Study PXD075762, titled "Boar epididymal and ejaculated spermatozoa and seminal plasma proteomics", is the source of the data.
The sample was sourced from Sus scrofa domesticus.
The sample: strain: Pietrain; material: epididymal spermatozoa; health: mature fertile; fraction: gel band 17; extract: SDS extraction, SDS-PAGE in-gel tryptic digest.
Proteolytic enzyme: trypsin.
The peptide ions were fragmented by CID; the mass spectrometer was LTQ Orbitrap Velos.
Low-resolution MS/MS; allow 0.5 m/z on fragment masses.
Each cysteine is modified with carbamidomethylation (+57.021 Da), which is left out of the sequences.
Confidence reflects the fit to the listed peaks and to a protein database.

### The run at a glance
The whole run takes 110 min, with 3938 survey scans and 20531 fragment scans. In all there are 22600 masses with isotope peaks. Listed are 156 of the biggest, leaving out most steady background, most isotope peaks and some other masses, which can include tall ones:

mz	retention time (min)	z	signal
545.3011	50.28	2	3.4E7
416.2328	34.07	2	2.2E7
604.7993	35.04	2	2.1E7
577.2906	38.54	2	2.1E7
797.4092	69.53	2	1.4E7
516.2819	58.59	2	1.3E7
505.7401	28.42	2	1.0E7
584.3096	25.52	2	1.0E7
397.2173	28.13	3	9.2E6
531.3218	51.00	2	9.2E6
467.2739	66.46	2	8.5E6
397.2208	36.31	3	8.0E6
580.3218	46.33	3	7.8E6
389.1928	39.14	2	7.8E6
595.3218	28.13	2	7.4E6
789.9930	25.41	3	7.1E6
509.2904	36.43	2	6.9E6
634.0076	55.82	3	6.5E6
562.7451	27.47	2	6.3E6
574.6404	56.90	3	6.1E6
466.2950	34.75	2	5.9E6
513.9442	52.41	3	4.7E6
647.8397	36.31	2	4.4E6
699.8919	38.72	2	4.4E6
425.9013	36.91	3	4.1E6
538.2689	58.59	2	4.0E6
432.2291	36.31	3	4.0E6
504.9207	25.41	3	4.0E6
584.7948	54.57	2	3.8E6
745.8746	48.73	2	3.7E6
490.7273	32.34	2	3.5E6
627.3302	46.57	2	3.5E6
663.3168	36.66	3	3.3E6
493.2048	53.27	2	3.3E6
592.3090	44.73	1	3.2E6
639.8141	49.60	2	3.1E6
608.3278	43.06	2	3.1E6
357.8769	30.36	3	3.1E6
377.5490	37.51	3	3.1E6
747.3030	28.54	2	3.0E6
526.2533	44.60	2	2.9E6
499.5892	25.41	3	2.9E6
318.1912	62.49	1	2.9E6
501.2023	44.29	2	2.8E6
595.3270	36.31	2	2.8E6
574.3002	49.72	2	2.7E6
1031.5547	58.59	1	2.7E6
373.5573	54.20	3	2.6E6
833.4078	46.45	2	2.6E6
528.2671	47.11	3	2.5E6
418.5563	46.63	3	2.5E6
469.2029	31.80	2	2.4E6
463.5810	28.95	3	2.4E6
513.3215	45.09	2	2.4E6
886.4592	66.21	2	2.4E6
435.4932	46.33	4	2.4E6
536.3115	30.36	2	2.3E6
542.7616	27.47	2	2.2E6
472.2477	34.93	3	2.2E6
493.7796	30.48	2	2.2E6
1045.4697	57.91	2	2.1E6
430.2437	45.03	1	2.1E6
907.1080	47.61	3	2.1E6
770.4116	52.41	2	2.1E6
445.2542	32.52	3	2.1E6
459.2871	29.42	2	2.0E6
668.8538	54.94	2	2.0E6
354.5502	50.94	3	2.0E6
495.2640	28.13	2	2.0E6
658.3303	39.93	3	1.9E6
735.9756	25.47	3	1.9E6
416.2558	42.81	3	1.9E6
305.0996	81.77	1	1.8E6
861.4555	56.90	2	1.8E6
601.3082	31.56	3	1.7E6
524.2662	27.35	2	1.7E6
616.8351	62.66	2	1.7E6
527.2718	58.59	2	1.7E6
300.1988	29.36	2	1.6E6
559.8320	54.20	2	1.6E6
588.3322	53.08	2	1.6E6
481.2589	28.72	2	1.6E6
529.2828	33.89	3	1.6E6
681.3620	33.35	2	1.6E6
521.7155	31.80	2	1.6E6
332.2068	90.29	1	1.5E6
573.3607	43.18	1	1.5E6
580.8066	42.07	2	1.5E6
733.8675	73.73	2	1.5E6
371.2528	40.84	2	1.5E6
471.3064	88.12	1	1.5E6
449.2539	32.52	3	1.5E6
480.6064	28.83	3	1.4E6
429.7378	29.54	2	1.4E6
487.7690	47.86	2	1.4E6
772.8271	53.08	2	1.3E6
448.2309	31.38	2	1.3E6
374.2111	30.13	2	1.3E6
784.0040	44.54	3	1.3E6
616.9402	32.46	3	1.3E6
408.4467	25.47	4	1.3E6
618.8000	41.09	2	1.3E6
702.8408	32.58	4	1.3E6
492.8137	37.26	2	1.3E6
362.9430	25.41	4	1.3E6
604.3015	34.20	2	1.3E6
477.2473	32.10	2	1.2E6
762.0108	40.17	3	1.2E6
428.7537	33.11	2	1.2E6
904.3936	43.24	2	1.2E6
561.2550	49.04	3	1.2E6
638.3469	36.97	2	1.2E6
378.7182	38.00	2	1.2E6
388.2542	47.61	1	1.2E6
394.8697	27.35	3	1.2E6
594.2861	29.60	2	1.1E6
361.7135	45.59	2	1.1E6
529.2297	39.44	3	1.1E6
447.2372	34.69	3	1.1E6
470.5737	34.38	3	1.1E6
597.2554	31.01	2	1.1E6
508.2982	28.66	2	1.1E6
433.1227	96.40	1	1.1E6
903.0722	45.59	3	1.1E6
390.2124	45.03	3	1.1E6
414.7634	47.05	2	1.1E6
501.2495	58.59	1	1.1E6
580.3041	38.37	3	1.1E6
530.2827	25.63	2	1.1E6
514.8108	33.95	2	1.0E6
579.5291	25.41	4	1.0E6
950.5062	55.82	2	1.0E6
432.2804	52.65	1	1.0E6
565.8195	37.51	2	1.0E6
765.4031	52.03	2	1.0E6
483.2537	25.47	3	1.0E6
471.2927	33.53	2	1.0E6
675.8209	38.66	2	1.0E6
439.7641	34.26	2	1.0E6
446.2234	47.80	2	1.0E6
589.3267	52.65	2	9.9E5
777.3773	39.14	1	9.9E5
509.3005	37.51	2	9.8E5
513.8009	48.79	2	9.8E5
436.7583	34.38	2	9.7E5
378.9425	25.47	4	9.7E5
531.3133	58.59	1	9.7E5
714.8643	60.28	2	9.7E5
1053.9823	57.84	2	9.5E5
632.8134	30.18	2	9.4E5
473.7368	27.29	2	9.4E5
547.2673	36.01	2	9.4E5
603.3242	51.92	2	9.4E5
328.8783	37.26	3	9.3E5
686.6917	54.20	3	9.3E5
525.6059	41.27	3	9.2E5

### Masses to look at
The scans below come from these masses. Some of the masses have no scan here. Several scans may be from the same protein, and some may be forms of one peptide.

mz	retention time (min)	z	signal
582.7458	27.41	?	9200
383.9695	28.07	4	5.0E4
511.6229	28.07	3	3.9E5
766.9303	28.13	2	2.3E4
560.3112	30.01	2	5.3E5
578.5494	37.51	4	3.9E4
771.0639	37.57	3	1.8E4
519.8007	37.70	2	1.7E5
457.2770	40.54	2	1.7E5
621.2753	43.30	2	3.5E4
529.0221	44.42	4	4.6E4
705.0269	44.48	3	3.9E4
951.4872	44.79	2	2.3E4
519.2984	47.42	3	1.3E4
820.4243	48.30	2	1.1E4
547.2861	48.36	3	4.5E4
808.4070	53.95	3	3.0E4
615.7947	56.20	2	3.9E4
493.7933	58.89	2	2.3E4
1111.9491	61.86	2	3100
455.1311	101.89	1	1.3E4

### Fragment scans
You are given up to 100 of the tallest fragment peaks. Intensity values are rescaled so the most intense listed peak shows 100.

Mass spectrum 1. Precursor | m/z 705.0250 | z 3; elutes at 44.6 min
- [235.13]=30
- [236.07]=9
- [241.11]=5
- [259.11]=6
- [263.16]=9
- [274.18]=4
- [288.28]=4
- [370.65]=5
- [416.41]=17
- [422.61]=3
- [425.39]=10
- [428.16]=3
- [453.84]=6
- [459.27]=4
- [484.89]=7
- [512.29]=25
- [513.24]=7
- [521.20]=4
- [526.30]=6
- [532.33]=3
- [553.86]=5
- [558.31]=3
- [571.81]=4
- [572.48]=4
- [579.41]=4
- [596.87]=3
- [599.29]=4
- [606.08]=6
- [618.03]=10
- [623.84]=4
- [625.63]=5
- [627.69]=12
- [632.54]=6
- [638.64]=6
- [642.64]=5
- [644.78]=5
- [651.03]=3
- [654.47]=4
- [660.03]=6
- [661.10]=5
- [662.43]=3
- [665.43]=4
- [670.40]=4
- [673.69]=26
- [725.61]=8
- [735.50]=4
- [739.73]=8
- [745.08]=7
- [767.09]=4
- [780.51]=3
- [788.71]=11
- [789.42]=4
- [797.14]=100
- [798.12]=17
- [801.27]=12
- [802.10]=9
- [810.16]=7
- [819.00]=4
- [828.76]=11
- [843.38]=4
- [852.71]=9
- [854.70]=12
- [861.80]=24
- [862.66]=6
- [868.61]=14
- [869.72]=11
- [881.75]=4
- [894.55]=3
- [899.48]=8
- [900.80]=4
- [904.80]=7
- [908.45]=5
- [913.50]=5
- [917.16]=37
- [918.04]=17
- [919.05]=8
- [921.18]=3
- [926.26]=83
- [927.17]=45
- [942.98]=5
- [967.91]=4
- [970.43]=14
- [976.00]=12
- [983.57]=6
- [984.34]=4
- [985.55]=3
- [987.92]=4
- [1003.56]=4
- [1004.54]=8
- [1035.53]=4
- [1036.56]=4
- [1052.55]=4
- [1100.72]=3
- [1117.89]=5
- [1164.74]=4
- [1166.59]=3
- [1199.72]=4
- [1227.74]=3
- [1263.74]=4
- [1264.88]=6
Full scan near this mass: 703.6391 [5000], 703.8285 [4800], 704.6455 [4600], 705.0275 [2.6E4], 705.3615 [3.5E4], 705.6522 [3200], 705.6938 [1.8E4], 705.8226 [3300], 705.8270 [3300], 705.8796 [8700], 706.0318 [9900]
Peptide: YVEEPRTQLEENISHLR
Estimated confidence: 99%
Marked peaks:
- 235.13: a2
- 263.16: b2
- 288.28: y2
- 425.39: y3
- 512.29: y4
- 513.24: y4 M+1
- 521.20: b4
- 618.03: y15 3+ or b5
- 670.40: y11 2+
- 797.14: y13 2+
- 801.27: b13 2+
- 852.71: y14-H2O 2+
- 861.80: y14 2+
- 868.61: y7
- 917.16: y15-H2O 2+
- 926.26: y15 2+
- 970.43: b16 2+
- 976.00: y16 2+
- 1003.56: b8

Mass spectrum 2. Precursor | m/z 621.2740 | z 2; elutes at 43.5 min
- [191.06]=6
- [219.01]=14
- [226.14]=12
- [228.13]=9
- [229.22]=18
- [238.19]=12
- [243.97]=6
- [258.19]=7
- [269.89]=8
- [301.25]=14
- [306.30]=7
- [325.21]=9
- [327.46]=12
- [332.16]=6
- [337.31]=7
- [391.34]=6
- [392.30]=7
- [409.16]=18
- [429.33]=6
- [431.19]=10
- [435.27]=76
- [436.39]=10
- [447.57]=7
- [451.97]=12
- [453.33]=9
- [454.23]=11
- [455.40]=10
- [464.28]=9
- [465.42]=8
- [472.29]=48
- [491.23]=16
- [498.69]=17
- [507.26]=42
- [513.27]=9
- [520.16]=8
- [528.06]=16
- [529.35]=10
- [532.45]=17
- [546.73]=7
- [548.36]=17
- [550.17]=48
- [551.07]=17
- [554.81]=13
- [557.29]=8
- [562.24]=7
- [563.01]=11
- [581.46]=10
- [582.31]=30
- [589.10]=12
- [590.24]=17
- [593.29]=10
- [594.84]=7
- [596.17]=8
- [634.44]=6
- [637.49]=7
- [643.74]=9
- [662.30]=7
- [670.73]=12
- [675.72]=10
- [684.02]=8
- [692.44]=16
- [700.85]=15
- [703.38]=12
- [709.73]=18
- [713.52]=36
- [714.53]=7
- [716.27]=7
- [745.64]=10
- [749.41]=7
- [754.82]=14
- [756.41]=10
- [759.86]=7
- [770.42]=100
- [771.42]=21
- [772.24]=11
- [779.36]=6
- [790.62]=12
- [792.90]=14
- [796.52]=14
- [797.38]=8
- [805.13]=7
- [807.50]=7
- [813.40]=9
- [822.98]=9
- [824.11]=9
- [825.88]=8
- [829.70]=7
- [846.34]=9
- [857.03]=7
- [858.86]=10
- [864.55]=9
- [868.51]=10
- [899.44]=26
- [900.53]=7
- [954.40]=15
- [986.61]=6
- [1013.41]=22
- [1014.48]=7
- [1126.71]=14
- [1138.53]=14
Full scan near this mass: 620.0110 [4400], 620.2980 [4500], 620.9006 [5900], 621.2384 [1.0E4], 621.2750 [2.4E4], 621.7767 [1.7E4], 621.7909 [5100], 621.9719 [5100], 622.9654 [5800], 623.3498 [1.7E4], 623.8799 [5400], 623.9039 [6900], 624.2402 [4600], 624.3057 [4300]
Peptide: DLNEGYDPYR
Estimated confidence: 99%
Marked peaks:
- 229.22: b2
- 325.21: b3-H2O
- 435.27: y3
- 436.39: y3 M+1
- 454.23: b4-H2O
- 472.29: b4
- 507.26: y8 2+
- 529.35: b5
- 550.17: y4
- 551.07: y4 M+1
- 692.44: b6
- 713.52: y5
- 714.53: y5 M+1
- 770.42: y6
- 771.42: y6 M+1
- 779.36: a7
- 807.50: b7
- 899.44: y7
- 900.53: y7 M+1
- 1013.41: y8
- 1014.48: y8 M+1
- 1126.71: y9

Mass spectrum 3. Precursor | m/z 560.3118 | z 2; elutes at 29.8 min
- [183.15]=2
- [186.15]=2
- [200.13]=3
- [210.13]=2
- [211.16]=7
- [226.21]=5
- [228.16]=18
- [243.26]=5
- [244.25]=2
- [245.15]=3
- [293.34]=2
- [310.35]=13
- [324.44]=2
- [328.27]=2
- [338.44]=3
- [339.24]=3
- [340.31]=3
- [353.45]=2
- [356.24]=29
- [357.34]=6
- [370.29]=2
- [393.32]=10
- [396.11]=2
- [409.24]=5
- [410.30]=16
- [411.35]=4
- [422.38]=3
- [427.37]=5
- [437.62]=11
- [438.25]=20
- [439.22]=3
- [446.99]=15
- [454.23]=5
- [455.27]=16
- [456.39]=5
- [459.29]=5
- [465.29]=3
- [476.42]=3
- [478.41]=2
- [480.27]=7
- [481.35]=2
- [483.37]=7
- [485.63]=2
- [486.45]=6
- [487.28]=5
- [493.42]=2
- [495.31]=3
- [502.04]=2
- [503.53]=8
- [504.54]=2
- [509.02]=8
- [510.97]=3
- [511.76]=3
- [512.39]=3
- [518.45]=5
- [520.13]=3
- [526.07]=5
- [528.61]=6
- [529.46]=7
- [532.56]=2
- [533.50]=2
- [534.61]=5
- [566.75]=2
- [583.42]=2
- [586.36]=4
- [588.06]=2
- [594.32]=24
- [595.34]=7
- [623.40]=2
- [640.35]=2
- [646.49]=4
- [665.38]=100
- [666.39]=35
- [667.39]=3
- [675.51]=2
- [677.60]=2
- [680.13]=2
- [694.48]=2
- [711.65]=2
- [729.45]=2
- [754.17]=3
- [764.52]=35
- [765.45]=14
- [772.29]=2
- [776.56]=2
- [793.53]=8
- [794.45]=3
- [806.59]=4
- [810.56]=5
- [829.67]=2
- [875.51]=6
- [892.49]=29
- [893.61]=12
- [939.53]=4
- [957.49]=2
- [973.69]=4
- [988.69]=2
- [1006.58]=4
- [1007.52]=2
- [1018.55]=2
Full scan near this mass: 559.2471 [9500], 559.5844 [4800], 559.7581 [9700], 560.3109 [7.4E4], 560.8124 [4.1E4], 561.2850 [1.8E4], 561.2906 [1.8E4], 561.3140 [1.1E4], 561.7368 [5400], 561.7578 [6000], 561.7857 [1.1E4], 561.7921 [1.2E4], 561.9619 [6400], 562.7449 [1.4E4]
Peptide: LNQVANAVYK
Estimated confidence: 99%
Marked peaks:
- 200.13: a2
- 210.13: b2-H2O
- 211.16: b2-NH3
- 228.16: b2
- 310.35: y2
- 328.27: a3
- 339.24: b3-NH3
- 356.24: b3
- 357.34: b3 M+1
- 409.24: y3
- 427.37: a4
- 438.25: b4-NH3
- 439.22: b4-NH3 M+1
- 446.99: y8 2+
- 455.27: b4
- 456.39: b4 M+1
- 480.27: y4
- 481.35: y4 M+1
- 594.32: y5
- 595.34: y5 M+1
- 640.35: b6
- 665.38: y6
- 666.39: y6 M+1
- 764.52: y7
- 765.45: y7 M+1
- 793.53: b8-NH3
- 794.45: b8-NH3 M+1
- 810.56: b8
- 875.51: y8-NH3
- 892.49: y8
- 893.61: y8 M+1
- 1006.58: y9
- 1007.52: y9 M+1

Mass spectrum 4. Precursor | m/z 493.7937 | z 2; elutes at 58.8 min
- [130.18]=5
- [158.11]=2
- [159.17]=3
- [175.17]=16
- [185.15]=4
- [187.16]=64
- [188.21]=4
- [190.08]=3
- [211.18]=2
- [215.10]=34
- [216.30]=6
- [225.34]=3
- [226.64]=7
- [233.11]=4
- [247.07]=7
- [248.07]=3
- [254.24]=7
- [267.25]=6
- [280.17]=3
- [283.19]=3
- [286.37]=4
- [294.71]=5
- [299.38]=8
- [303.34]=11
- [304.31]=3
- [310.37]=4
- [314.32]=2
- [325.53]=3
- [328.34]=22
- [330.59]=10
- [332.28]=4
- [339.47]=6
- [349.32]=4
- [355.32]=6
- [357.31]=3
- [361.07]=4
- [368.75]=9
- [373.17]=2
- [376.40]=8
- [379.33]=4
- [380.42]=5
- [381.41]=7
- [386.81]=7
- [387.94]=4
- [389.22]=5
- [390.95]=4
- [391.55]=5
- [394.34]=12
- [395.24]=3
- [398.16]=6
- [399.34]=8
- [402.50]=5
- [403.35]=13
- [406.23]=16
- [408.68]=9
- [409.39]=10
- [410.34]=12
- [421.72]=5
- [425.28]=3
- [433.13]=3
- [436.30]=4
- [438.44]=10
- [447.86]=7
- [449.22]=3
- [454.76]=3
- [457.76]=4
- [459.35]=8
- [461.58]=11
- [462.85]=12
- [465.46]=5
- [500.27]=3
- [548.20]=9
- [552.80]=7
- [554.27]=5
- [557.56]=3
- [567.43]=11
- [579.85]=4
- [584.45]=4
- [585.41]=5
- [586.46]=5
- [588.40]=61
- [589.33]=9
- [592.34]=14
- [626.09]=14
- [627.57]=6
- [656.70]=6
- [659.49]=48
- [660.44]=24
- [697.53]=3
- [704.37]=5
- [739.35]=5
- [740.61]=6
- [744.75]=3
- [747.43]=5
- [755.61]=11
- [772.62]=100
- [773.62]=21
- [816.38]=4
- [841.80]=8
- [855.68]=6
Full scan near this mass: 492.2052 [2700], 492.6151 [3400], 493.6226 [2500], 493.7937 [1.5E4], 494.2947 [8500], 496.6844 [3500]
Peptide: TLLAWVQR
Estimated confidence: 99%
Marked peaks:
- 159.17: immonium W
- 175.17: y1
- 187.16: a2
- 215.10: b2
- 303.34: y2
- 310.37: b3-H2O
- 328.34: b3
- 330.59: y5 2+
- 381.41: b4-H2O
- 399.34: b4
- 567.43: b5-H2O
- 585.41: b5
- 588.40: y4
- 589.33: y4 M+1
- 659.49: y5
- 660.44: y5 M+1
- 755.61: y6-NH3
- 772.62: y6
- 773.62: y6 M+1

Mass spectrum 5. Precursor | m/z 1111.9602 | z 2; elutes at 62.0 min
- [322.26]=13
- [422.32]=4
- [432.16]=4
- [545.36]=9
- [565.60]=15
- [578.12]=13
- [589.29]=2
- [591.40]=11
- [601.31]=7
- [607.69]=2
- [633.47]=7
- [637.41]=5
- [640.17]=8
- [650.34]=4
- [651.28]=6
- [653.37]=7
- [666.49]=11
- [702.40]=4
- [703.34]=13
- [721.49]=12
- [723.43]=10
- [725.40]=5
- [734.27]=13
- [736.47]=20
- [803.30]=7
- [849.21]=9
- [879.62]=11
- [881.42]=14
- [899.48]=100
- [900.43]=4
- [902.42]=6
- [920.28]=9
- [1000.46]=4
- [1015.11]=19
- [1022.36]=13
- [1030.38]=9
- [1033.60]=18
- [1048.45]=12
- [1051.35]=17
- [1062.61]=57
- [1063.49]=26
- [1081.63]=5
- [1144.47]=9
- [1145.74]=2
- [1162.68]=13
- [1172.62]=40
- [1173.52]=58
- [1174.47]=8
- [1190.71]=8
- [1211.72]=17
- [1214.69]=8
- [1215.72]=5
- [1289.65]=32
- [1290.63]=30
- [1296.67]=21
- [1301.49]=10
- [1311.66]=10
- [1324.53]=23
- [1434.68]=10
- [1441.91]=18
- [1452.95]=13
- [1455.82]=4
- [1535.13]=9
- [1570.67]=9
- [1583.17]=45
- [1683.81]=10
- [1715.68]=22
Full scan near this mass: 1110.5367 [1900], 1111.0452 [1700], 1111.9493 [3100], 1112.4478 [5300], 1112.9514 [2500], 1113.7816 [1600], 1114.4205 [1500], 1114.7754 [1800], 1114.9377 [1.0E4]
Peptide: no peptide assigned

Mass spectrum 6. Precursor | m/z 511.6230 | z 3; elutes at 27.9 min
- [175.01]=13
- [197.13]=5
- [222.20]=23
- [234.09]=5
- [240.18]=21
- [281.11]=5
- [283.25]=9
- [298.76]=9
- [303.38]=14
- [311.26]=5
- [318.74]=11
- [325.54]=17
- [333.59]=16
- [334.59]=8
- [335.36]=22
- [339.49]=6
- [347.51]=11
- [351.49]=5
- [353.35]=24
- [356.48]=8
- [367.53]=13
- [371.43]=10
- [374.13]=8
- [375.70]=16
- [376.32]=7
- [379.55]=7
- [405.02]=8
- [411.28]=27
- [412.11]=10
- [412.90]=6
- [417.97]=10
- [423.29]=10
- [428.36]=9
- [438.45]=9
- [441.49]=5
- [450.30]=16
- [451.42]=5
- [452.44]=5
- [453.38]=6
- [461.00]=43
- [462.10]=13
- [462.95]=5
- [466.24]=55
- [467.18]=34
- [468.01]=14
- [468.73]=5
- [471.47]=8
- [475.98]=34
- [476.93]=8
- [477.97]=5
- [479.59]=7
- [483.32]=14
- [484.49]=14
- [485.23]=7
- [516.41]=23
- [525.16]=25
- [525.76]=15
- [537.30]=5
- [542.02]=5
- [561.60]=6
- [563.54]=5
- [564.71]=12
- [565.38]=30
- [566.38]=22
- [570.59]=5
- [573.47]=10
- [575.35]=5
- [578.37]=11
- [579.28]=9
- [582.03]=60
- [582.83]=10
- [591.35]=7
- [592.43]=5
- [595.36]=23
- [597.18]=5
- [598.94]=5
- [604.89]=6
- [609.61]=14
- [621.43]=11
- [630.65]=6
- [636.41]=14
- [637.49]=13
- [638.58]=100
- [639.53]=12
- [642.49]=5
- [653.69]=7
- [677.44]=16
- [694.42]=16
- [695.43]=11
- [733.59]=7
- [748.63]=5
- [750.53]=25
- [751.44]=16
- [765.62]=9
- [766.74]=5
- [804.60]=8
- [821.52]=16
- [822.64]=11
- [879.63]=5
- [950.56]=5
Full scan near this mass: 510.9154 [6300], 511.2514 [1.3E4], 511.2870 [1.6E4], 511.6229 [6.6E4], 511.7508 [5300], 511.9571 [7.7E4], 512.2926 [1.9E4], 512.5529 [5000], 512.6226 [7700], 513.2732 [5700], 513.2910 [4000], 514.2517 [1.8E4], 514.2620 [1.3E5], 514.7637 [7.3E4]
Peptide: EKLNQVANAVYKR
Estimated confidence: 99%
Marked peaks:
- 175.01: y1
- 240.18: b2-H2O
- 303.38: y2
- 353.35: b3-H2O
- 371.43: b3
- 375.70: y6 2+
- 411.28: y7 2+
- 461.00: y8 2+
- 466.24: y3
- 475.98: b9-H2O 2+
- 485.23: b4
- 565.38: y4
- 582.03: y10 2+
- 595.36: b5-H2O
- 636.41: y5
- 638.58: y11 2+
- 750.53: y6
- 821.52: y7
- 950.56: b9-H2O

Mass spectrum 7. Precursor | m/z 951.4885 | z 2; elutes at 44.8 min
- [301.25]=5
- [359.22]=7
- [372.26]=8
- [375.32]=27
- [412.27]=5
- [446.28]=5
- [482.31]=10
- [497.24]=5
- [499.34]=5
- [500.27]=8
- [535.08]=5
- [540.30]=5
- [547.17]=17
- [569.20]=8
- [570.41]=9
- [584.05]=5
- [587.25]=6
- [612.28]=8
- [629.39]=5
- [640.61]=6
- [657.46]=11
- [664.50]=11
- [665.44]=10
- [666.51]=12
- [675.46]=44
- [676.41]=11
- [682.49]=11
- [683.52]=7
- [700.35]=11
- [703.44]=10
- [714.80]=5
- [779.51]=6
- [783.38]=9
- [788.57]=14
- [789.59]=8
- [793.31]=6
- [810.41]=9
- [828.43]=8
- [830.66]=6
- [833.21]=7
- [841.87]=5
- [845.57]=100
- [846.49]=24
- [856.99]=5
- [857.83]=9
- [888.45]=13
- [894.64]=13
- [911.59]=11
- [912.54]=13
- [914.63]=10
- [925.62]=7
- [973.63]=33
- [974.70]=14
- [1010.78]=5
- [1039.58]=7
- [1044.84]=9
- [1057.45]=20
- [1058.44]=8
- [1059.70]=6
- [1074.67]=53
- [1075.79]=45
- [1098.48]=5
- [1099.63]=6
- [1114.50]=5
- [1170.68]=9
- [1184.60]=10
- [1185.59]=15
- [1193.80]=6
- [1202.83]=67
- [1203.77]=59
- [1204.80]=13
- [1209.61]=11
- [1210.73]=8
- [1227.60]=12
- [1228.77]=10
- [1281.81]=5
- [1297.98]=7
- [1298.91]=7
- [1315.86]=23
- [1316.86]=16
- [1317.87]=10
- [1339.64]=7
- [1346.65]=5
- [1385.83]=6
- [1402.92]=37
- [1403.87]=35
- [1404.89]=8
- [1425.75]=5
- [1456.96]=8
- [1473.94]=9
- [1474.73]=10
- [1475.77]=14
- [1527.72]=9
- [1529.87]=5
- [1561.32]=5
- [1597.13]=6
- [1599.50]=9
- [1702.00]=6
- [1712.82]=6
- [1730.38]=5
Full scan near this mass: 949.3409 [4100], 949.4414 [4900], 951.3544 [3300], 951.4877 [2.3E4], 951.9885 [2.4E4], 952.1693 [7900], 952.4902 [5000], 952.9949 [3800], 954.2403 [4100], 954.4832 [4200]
Peptide: GGGEQASLQTQGLQTASLR
Estimated confidence: 99%
Marked peaks:
- 301.25: b4
- 375.32: y3
- 412.27: b5-NH3
- 446.28: y4
- 482.31: b6-H2O
- 500.27: b6
- 570.41: b7-NH3
- 587.25: b7
- 657.46: y6-H2O
- 675.46: y6
- 676.41: y6 M+1
- 682.49: b8-H2O
- 700.35: b8
- 788.57: y7
- 789.59: y7 M+1
- 810.41: b9-H2O
- 828.43: b9
- 845.57: y8
- 846.49: y8 M+1
- 894.64: y17 2+
- 911.59: b10-H2O
- 912.54: b10-NH3
- 973.63: y9
- 974.70: y9 M+1
- 1039.58: b11-H2O
- 1057.45: b11
- 1058.44: b11 M+1
- 1074.67: y10
- 1075.79: y10 M+1
- 1114.50: b12
- 1202.83: y11
- 1203.77: y11 M+1
- 1209.61: b13-H2O
- 1227.60: b13
- 1228.77: b13 M+1
- 1315.86: y12
- 1316.86: y12 M+1
- 1385.83: y13-NH3
- 1402.92: y13
- 1403.87: y13 M+1
- 1473.94: y14
- 1527.72: b16

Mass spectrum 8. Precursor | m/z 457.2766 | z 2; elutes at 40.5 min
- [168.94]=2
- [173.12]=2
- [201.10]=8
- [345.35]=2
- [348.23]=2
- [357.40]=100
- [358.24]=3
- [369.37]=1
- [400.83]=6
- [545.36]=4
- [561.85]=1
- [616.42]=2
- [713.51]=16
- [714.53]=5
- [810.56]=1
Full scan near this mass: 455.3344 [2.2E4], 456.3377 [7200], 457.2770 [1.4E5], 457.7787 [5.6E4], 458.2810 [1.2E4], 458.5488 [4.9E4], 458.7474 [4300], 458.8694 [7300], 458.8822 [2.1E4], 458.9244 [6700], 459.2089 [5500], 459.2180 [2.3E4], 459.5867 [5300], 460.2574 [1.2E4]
Peptide: ISPASLVAR
Estimated confidence: 99%
Marked peaks:
- 173.12: a2
- 201.10: b2
- 345.35: y3
- 348.23: y7-H2O 2+
- 357.40: y7 2+
- 369.37: b4
- 400.83: y8 2+
- 545.36: y5
- 713.51: y7
- 714.53: y7 M+1

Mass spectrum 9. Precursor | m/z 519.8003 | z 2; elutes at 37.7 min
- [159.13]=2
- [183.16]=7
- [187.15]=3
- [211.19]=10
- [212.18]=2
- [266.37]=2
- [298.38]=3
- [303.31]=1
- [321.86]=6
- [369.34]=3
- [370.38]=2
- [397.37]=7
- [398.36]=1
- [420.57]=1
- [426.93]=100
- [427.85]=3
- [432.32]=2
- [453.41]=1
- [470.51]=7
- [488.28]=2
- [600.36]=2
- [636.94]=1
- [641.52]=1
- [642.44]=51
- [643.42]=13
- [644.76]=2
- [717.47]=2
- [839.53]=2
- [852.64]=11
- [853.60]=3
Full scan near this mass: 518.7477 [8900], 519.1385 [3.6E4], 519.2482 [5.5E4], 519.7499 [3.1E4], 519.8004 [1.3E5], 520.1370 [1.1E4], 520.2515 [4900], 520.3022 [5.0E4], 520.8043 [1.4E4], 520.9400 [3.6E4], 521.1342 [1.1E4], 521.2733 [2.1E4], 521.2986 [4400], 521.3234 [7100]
Peptide: VSPLPIEQR
Estimated confidence: 99%
Marked peaks:
- 187.15: b2
- 266.37: b3-H2O
- 321.86: y5 2+
- 397.37: b4
- 398.36: b4 M+1
- 426.93: y7 2+
- 432.32: y3
- 470.51: y8 2+
- 642.44: y5
- 643.42: y5 M+1
- 852.64: y7
- 853.60: y7 M+1

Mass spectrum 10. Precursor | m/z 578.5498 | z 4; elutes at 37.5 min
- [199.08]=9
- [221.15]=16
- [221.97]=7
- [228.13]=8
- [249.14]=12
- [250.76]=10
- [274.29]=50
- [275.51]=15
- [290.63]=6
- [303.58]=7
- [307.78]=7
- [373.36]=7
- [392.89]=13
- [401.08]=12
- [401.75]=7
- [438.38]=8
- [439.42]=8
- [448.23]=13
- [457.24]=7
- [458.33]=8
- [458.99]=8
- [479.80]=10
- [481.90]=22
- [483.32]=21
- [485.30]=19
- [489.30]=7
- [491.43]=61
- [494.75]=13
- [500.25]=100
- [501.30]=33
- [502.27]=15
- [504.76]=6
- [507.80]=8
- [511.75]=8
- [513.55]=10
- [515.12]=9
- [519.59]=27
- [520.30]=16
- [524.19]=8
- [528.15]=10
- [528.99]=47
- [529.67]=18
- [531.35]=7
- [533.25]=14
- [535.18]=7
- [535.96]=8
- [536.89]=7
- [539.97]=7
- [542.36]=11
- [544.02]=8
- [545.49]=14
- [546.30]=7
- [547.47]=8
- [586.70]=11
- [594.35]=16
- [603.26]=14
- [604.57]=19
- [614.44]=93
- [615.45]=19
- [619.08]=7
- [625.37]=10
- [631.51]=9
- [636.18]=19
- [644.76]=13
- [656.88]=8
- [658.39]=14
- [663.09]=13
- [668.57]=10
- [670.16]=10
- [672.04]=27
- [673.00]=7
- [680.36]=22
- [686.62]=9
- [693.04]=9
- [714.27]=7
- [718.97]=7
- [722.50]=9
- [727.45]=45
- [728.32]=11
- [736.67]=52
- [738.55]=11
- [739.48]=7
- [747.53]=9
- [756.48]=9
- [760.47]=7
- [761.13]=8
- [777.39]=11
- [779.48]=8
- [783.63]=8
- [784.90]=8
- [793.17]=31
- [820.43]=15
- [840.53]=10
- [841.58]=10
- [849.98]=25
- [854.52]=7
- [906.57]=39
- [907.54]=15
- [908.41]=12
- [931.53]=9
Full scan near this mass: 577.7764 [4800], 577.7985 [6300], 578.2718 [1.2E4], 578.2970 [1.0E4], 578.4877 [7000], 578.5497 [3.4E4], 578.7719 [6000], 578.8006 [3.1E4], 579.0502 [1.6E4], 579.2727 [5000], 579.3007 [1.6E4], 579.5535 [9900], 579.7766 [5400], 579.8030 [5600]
Peptide: TGDNRKETFVGHELINPEVR
Estimated confidence: 99%
Marked peaks:
- 274.29: y2
- 307.78: y5 2+
- 491.43: b13 3+
- 500.25: y4
- 501.30: y4 M+1
- 528.99: b14 3+
- 603.26: b11 2+
- 614.44: y5
- 615.45: y5 M+1
- 672.04: b12 2+
- 680.36: y17 3+ or b18 3+
- 727.45: y6
- 728.32: y6 M+1
- 736.67: b13 2+
- 793.17: b14 2+
- 820.43: y14 2+
- 840.53: y7
- 906.57: b16 2+

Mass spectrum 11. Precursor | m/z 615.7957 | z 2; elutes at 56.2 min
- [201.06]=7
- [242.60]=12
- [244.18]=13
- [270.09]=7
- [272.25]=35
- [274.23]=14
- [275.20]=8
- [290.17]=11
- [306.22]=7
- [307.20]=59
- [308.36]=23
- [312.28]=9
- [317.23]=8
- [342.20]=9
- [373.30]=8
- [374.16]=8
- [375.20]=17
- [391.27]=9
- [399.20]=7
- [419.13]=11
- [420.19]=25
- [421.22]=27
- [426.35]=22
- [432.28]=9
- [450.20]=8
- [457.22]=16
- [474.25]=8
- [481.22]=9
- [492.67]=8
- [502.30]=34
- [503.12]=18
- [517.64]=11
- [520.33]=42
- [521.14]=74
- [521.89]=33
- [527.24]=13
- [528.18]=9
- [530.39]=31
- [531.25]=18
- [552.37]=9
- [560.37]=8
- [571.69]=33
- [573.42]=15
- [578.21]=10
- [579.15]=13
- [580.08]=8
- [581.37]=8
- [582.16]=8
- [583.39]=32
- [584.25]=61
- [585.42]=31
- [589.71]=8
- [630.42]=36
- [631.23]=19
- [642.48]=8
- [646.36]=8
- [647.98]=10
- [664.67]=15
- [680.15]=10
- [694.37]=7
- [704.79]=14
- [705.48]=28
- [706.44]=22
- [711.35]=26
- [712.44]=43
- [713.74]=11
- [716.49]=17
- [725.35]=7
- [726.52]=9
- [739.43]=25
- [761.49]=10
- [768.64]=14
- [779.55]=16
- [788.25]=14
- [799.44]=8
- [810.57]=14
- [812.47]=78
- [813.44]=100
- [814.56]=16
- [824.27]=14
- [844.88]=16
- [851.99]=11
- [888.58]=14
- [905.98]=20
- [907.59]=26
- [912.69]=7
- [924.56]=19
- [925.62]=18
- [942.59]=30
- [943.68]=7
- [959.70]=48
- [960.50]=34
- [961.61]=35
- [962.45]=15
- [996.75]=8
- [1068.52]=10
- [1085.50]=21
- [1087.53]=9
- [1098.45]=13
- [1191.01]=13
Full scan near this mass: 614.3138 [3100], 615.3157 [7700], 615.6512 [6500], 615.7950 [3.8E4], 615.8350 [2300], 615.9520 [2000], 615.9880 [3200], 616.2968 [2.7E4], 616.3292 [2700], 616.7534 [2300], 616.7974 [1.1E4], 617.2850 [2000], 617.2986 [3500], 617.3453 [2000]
Peptide: GDVFTQYICK
Estimated confidence: 99%
Marked peaks:
- 244.18: a3
- 272.25: b3
- 290.17: y2-NH3
- 307.20: y2
- 391.27: a4
- 419.13: b4
- 420.19: y3
- 502.30: b5-H2O
- 520.33: b5
- 583.39: y4
- 694.37: y5-NH3
- 711.35: y5
- 812.47: y6
- 924.56: b8
- 959.70: y7
- 960.50: y7 M+1

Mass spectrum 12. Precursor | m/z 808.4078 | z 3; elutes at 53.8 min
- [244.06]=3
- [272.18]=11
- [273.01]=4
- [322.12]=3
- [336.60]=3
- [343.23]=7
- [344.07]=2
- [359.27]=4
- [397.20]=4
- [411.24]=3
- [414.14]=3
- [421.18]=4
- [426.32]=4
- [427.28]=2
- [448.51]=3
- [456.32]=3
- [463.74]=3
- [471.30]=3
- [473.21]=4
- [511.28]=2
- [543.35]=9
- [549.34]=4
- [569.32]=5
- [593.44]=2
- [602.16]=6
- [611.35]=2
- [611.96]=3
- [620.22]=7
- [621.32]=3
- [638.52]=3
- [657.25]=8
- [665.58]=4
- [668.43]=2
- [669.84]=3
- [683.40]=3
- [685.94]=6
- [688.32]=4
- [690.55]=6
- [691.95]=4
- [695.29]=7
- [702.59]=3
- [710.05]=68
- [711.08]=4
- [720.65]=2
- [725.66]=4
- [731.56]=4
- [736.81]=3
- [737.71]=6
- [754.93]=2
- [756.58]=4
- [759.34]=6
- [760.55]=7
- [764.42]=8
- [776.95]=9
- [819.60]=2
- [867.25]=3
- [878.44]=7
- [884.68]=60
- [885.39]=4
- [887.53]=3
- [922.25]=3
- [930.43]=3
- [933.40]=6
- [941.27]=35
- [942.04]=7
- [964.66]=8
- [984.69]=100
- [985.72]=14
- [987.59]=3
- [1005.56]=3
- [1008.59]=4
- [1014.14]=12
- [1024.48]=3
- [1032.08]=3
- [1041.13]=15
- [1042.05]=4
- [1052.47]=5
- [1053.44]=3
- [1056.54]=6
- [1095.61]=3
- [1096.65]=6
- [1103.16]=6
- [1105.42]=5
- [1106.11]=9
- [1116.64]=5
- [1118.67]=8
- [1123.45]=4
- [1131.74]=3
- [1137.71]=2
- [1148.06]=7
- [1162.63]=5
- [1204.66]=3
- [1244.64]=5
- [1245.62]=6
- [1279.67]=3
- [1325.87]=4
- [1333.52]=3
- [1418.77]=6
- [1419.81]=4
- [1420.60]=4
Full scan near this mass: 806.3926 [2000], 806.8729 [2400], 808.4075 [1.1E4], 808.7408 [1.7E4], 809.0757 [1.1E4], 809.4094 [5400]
Peptide: VNELSLYSVPEGQSKYVEEPR
Estimated confidence: 99%
Marked peaks:
- 272.18: y2
- 343.23: b3
- 456.32: b4
- 543.35: b5
- 710.05: y12 2+
- 819.60: b7
- 884.68: y15 2+
- 941.27: y16 2+
- 984.69: y17 2+
- 987.59: b9-H2O
- 1005.56: b9
- 1041.13: y18 2+
- 1118.67: y9-NH3
- 1418.77: y12
- 1419.81: y12 M+1

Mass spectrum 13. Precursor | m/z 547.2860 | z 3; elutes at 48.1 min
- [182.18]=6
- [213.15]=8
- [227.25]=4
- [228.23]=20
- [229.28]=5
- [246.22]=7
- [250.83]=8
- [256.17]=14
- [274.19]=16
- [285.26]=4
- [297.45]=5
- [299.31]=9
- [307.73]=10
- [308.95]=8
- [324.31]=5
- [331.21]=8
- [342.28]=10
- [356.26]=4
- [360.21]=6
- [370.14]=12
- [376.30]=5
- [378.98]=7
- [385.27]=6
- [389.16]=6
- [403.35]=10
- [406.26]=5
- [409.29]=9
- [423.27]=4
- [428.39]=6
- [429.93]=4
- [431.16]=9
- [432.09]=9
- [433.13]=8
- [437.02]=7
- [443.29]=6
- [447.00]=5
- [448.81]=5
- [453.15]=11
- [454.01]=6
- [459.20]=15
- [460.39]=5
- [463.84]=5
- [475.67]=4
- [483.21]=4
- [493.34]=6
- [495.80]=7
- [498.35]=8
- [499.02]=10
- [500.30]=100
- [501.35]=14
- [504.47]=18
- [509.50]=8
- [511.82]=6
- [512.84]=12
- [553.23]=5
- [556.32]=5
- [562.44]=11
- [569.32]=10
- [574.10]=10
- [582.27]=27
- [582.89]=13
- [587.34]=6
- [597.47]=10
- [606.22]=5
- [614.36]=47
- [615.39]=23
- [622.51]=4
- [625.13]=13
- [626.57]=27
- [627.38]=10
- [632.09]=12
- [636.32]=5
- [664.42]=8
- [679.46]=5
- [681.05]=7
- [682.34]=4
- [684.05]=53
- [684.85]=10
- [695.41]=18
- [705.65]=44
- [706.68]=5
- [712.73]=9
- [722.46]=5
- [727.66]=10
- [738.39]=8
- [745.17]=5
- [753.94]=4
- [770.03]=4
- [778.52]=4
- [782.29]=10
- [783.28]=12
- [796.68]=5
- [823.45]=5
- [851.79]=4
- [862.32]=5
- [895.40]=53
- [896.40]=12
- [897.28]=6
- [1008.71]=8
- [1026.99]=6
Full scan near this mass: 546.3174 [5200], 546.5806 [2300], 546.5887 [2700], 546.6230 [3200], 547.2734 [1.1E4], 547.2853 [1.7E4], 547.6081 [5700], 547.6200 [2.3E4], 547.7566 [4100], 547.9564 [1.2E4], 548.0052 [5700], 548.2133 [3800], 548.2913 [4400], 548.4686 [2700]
Compared with scan 10, the neutral mass is about 671.33 Da lighter. Recurring here: that scan's y2, y4, y5, y5 2+ and y6.
Peptide: ETFVGHELINPEVR
Estimated confidence: 99%
Marked peaks:
- 213.15: b2-H2O
- 250.83: y4 2+
- 256.17: y2-H2O
- 274.19: y2
- 307.73: y5 2+
- 360.21: b3-H2O
- 385.27: y3-H2O
- 403.35: y3
- 459.20: b4-H2O
- 460.39: b4-H2O M+1
- 500.30: y4
- 501.35: y4 M+1
- 582.27: y10 2+
- 614.36: y5
- 615.39: y5 M+1
- 632.09: y11 2+
- 684.05: b12 2+
- 705.65: y12 2+
- 727.66: y6
- 895.40: b8-H2O
- 896.40: b8-H2O M+1

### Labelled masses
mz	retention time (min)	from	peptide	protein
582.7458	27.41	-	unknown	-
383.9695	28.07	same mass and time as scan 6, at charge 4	EKLNQVANAVYKR	Izumo sperm-egg fusion protein 4 (A0A4X1VNQ0)
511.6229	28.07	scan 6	EKLNQVANAVYKR	Izumo sperm-egg fusion protein 4 (A0A4X1VNQ0)
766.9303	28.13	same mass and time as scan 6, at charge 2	EKLNQVANAVYKR	Izumo sperm-egg fusion protein 4 (A0A4X1VNQ0)
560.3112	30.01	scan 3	LNQVANAVYK	Izumo sperm-egg fusion protein 4 (A0A4X1VNQ0)
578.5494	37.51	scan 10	TGDNRKETFVGHELINPEVR	ACTL7A
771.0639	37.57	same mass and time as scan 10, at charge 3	TGDNRKETFVGHELINPEVR	ACTL7A
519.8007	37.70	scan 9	VSPLPIEQR	RANBP17
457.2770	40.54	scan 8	ISPASLVAR	SPMAP2
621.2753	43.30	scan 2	DLNEGYDPYR	SPMAP2
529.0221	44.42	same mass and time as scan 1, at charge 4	YVEEPRTQLEENISHLR	APOO
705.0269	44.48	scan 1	YVEEPRTQLEENISHLR	APOO
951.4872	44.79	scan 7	GGGEQASLQTQGLQTASLR	ACTL7A
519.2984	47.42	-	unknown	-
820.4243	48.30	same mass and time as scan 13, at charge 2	ETFVGHELINPEVR	ACTL7A
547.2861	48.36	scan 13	ETFVGHELINPEVR	ACTL7A
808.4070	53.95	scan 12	VNELSLYSVPEGQSKYVEEPR	APOO
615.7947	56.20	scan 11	GDVFTQYICK	a variant or close relative of MFGE8
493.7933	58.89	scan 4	TLLAWVQR	CLMN
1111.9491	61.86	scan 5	unknown	-
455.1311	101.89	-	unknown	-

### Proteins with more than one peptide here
- Scans 1 and 12: 2 peptides of MICOS complex subunit (APOO, A0A8D1MC70). These scans cover residues 37-68 of its 198 residues.
- Scans 2 and 8: 2 peptides of Testicular haploid expressed gene protein (SPMAP2, A0A4X1VVR5). These scans cover residues 345-363 of its 431 residues.
- Scans 3 and 6: 2 peptides of Izumo sperm-egg fusion protein 4 (A0A4X1VNQ0). These scans cover residues 198-210 of its 342 residues.
- Scans 7, 10 and 13: 3 peptides of Actin-like protein 7A (ACTL7A, A0A8D1FNL3). These scans cover residues 21-39 and 113-132 of its 439 residues.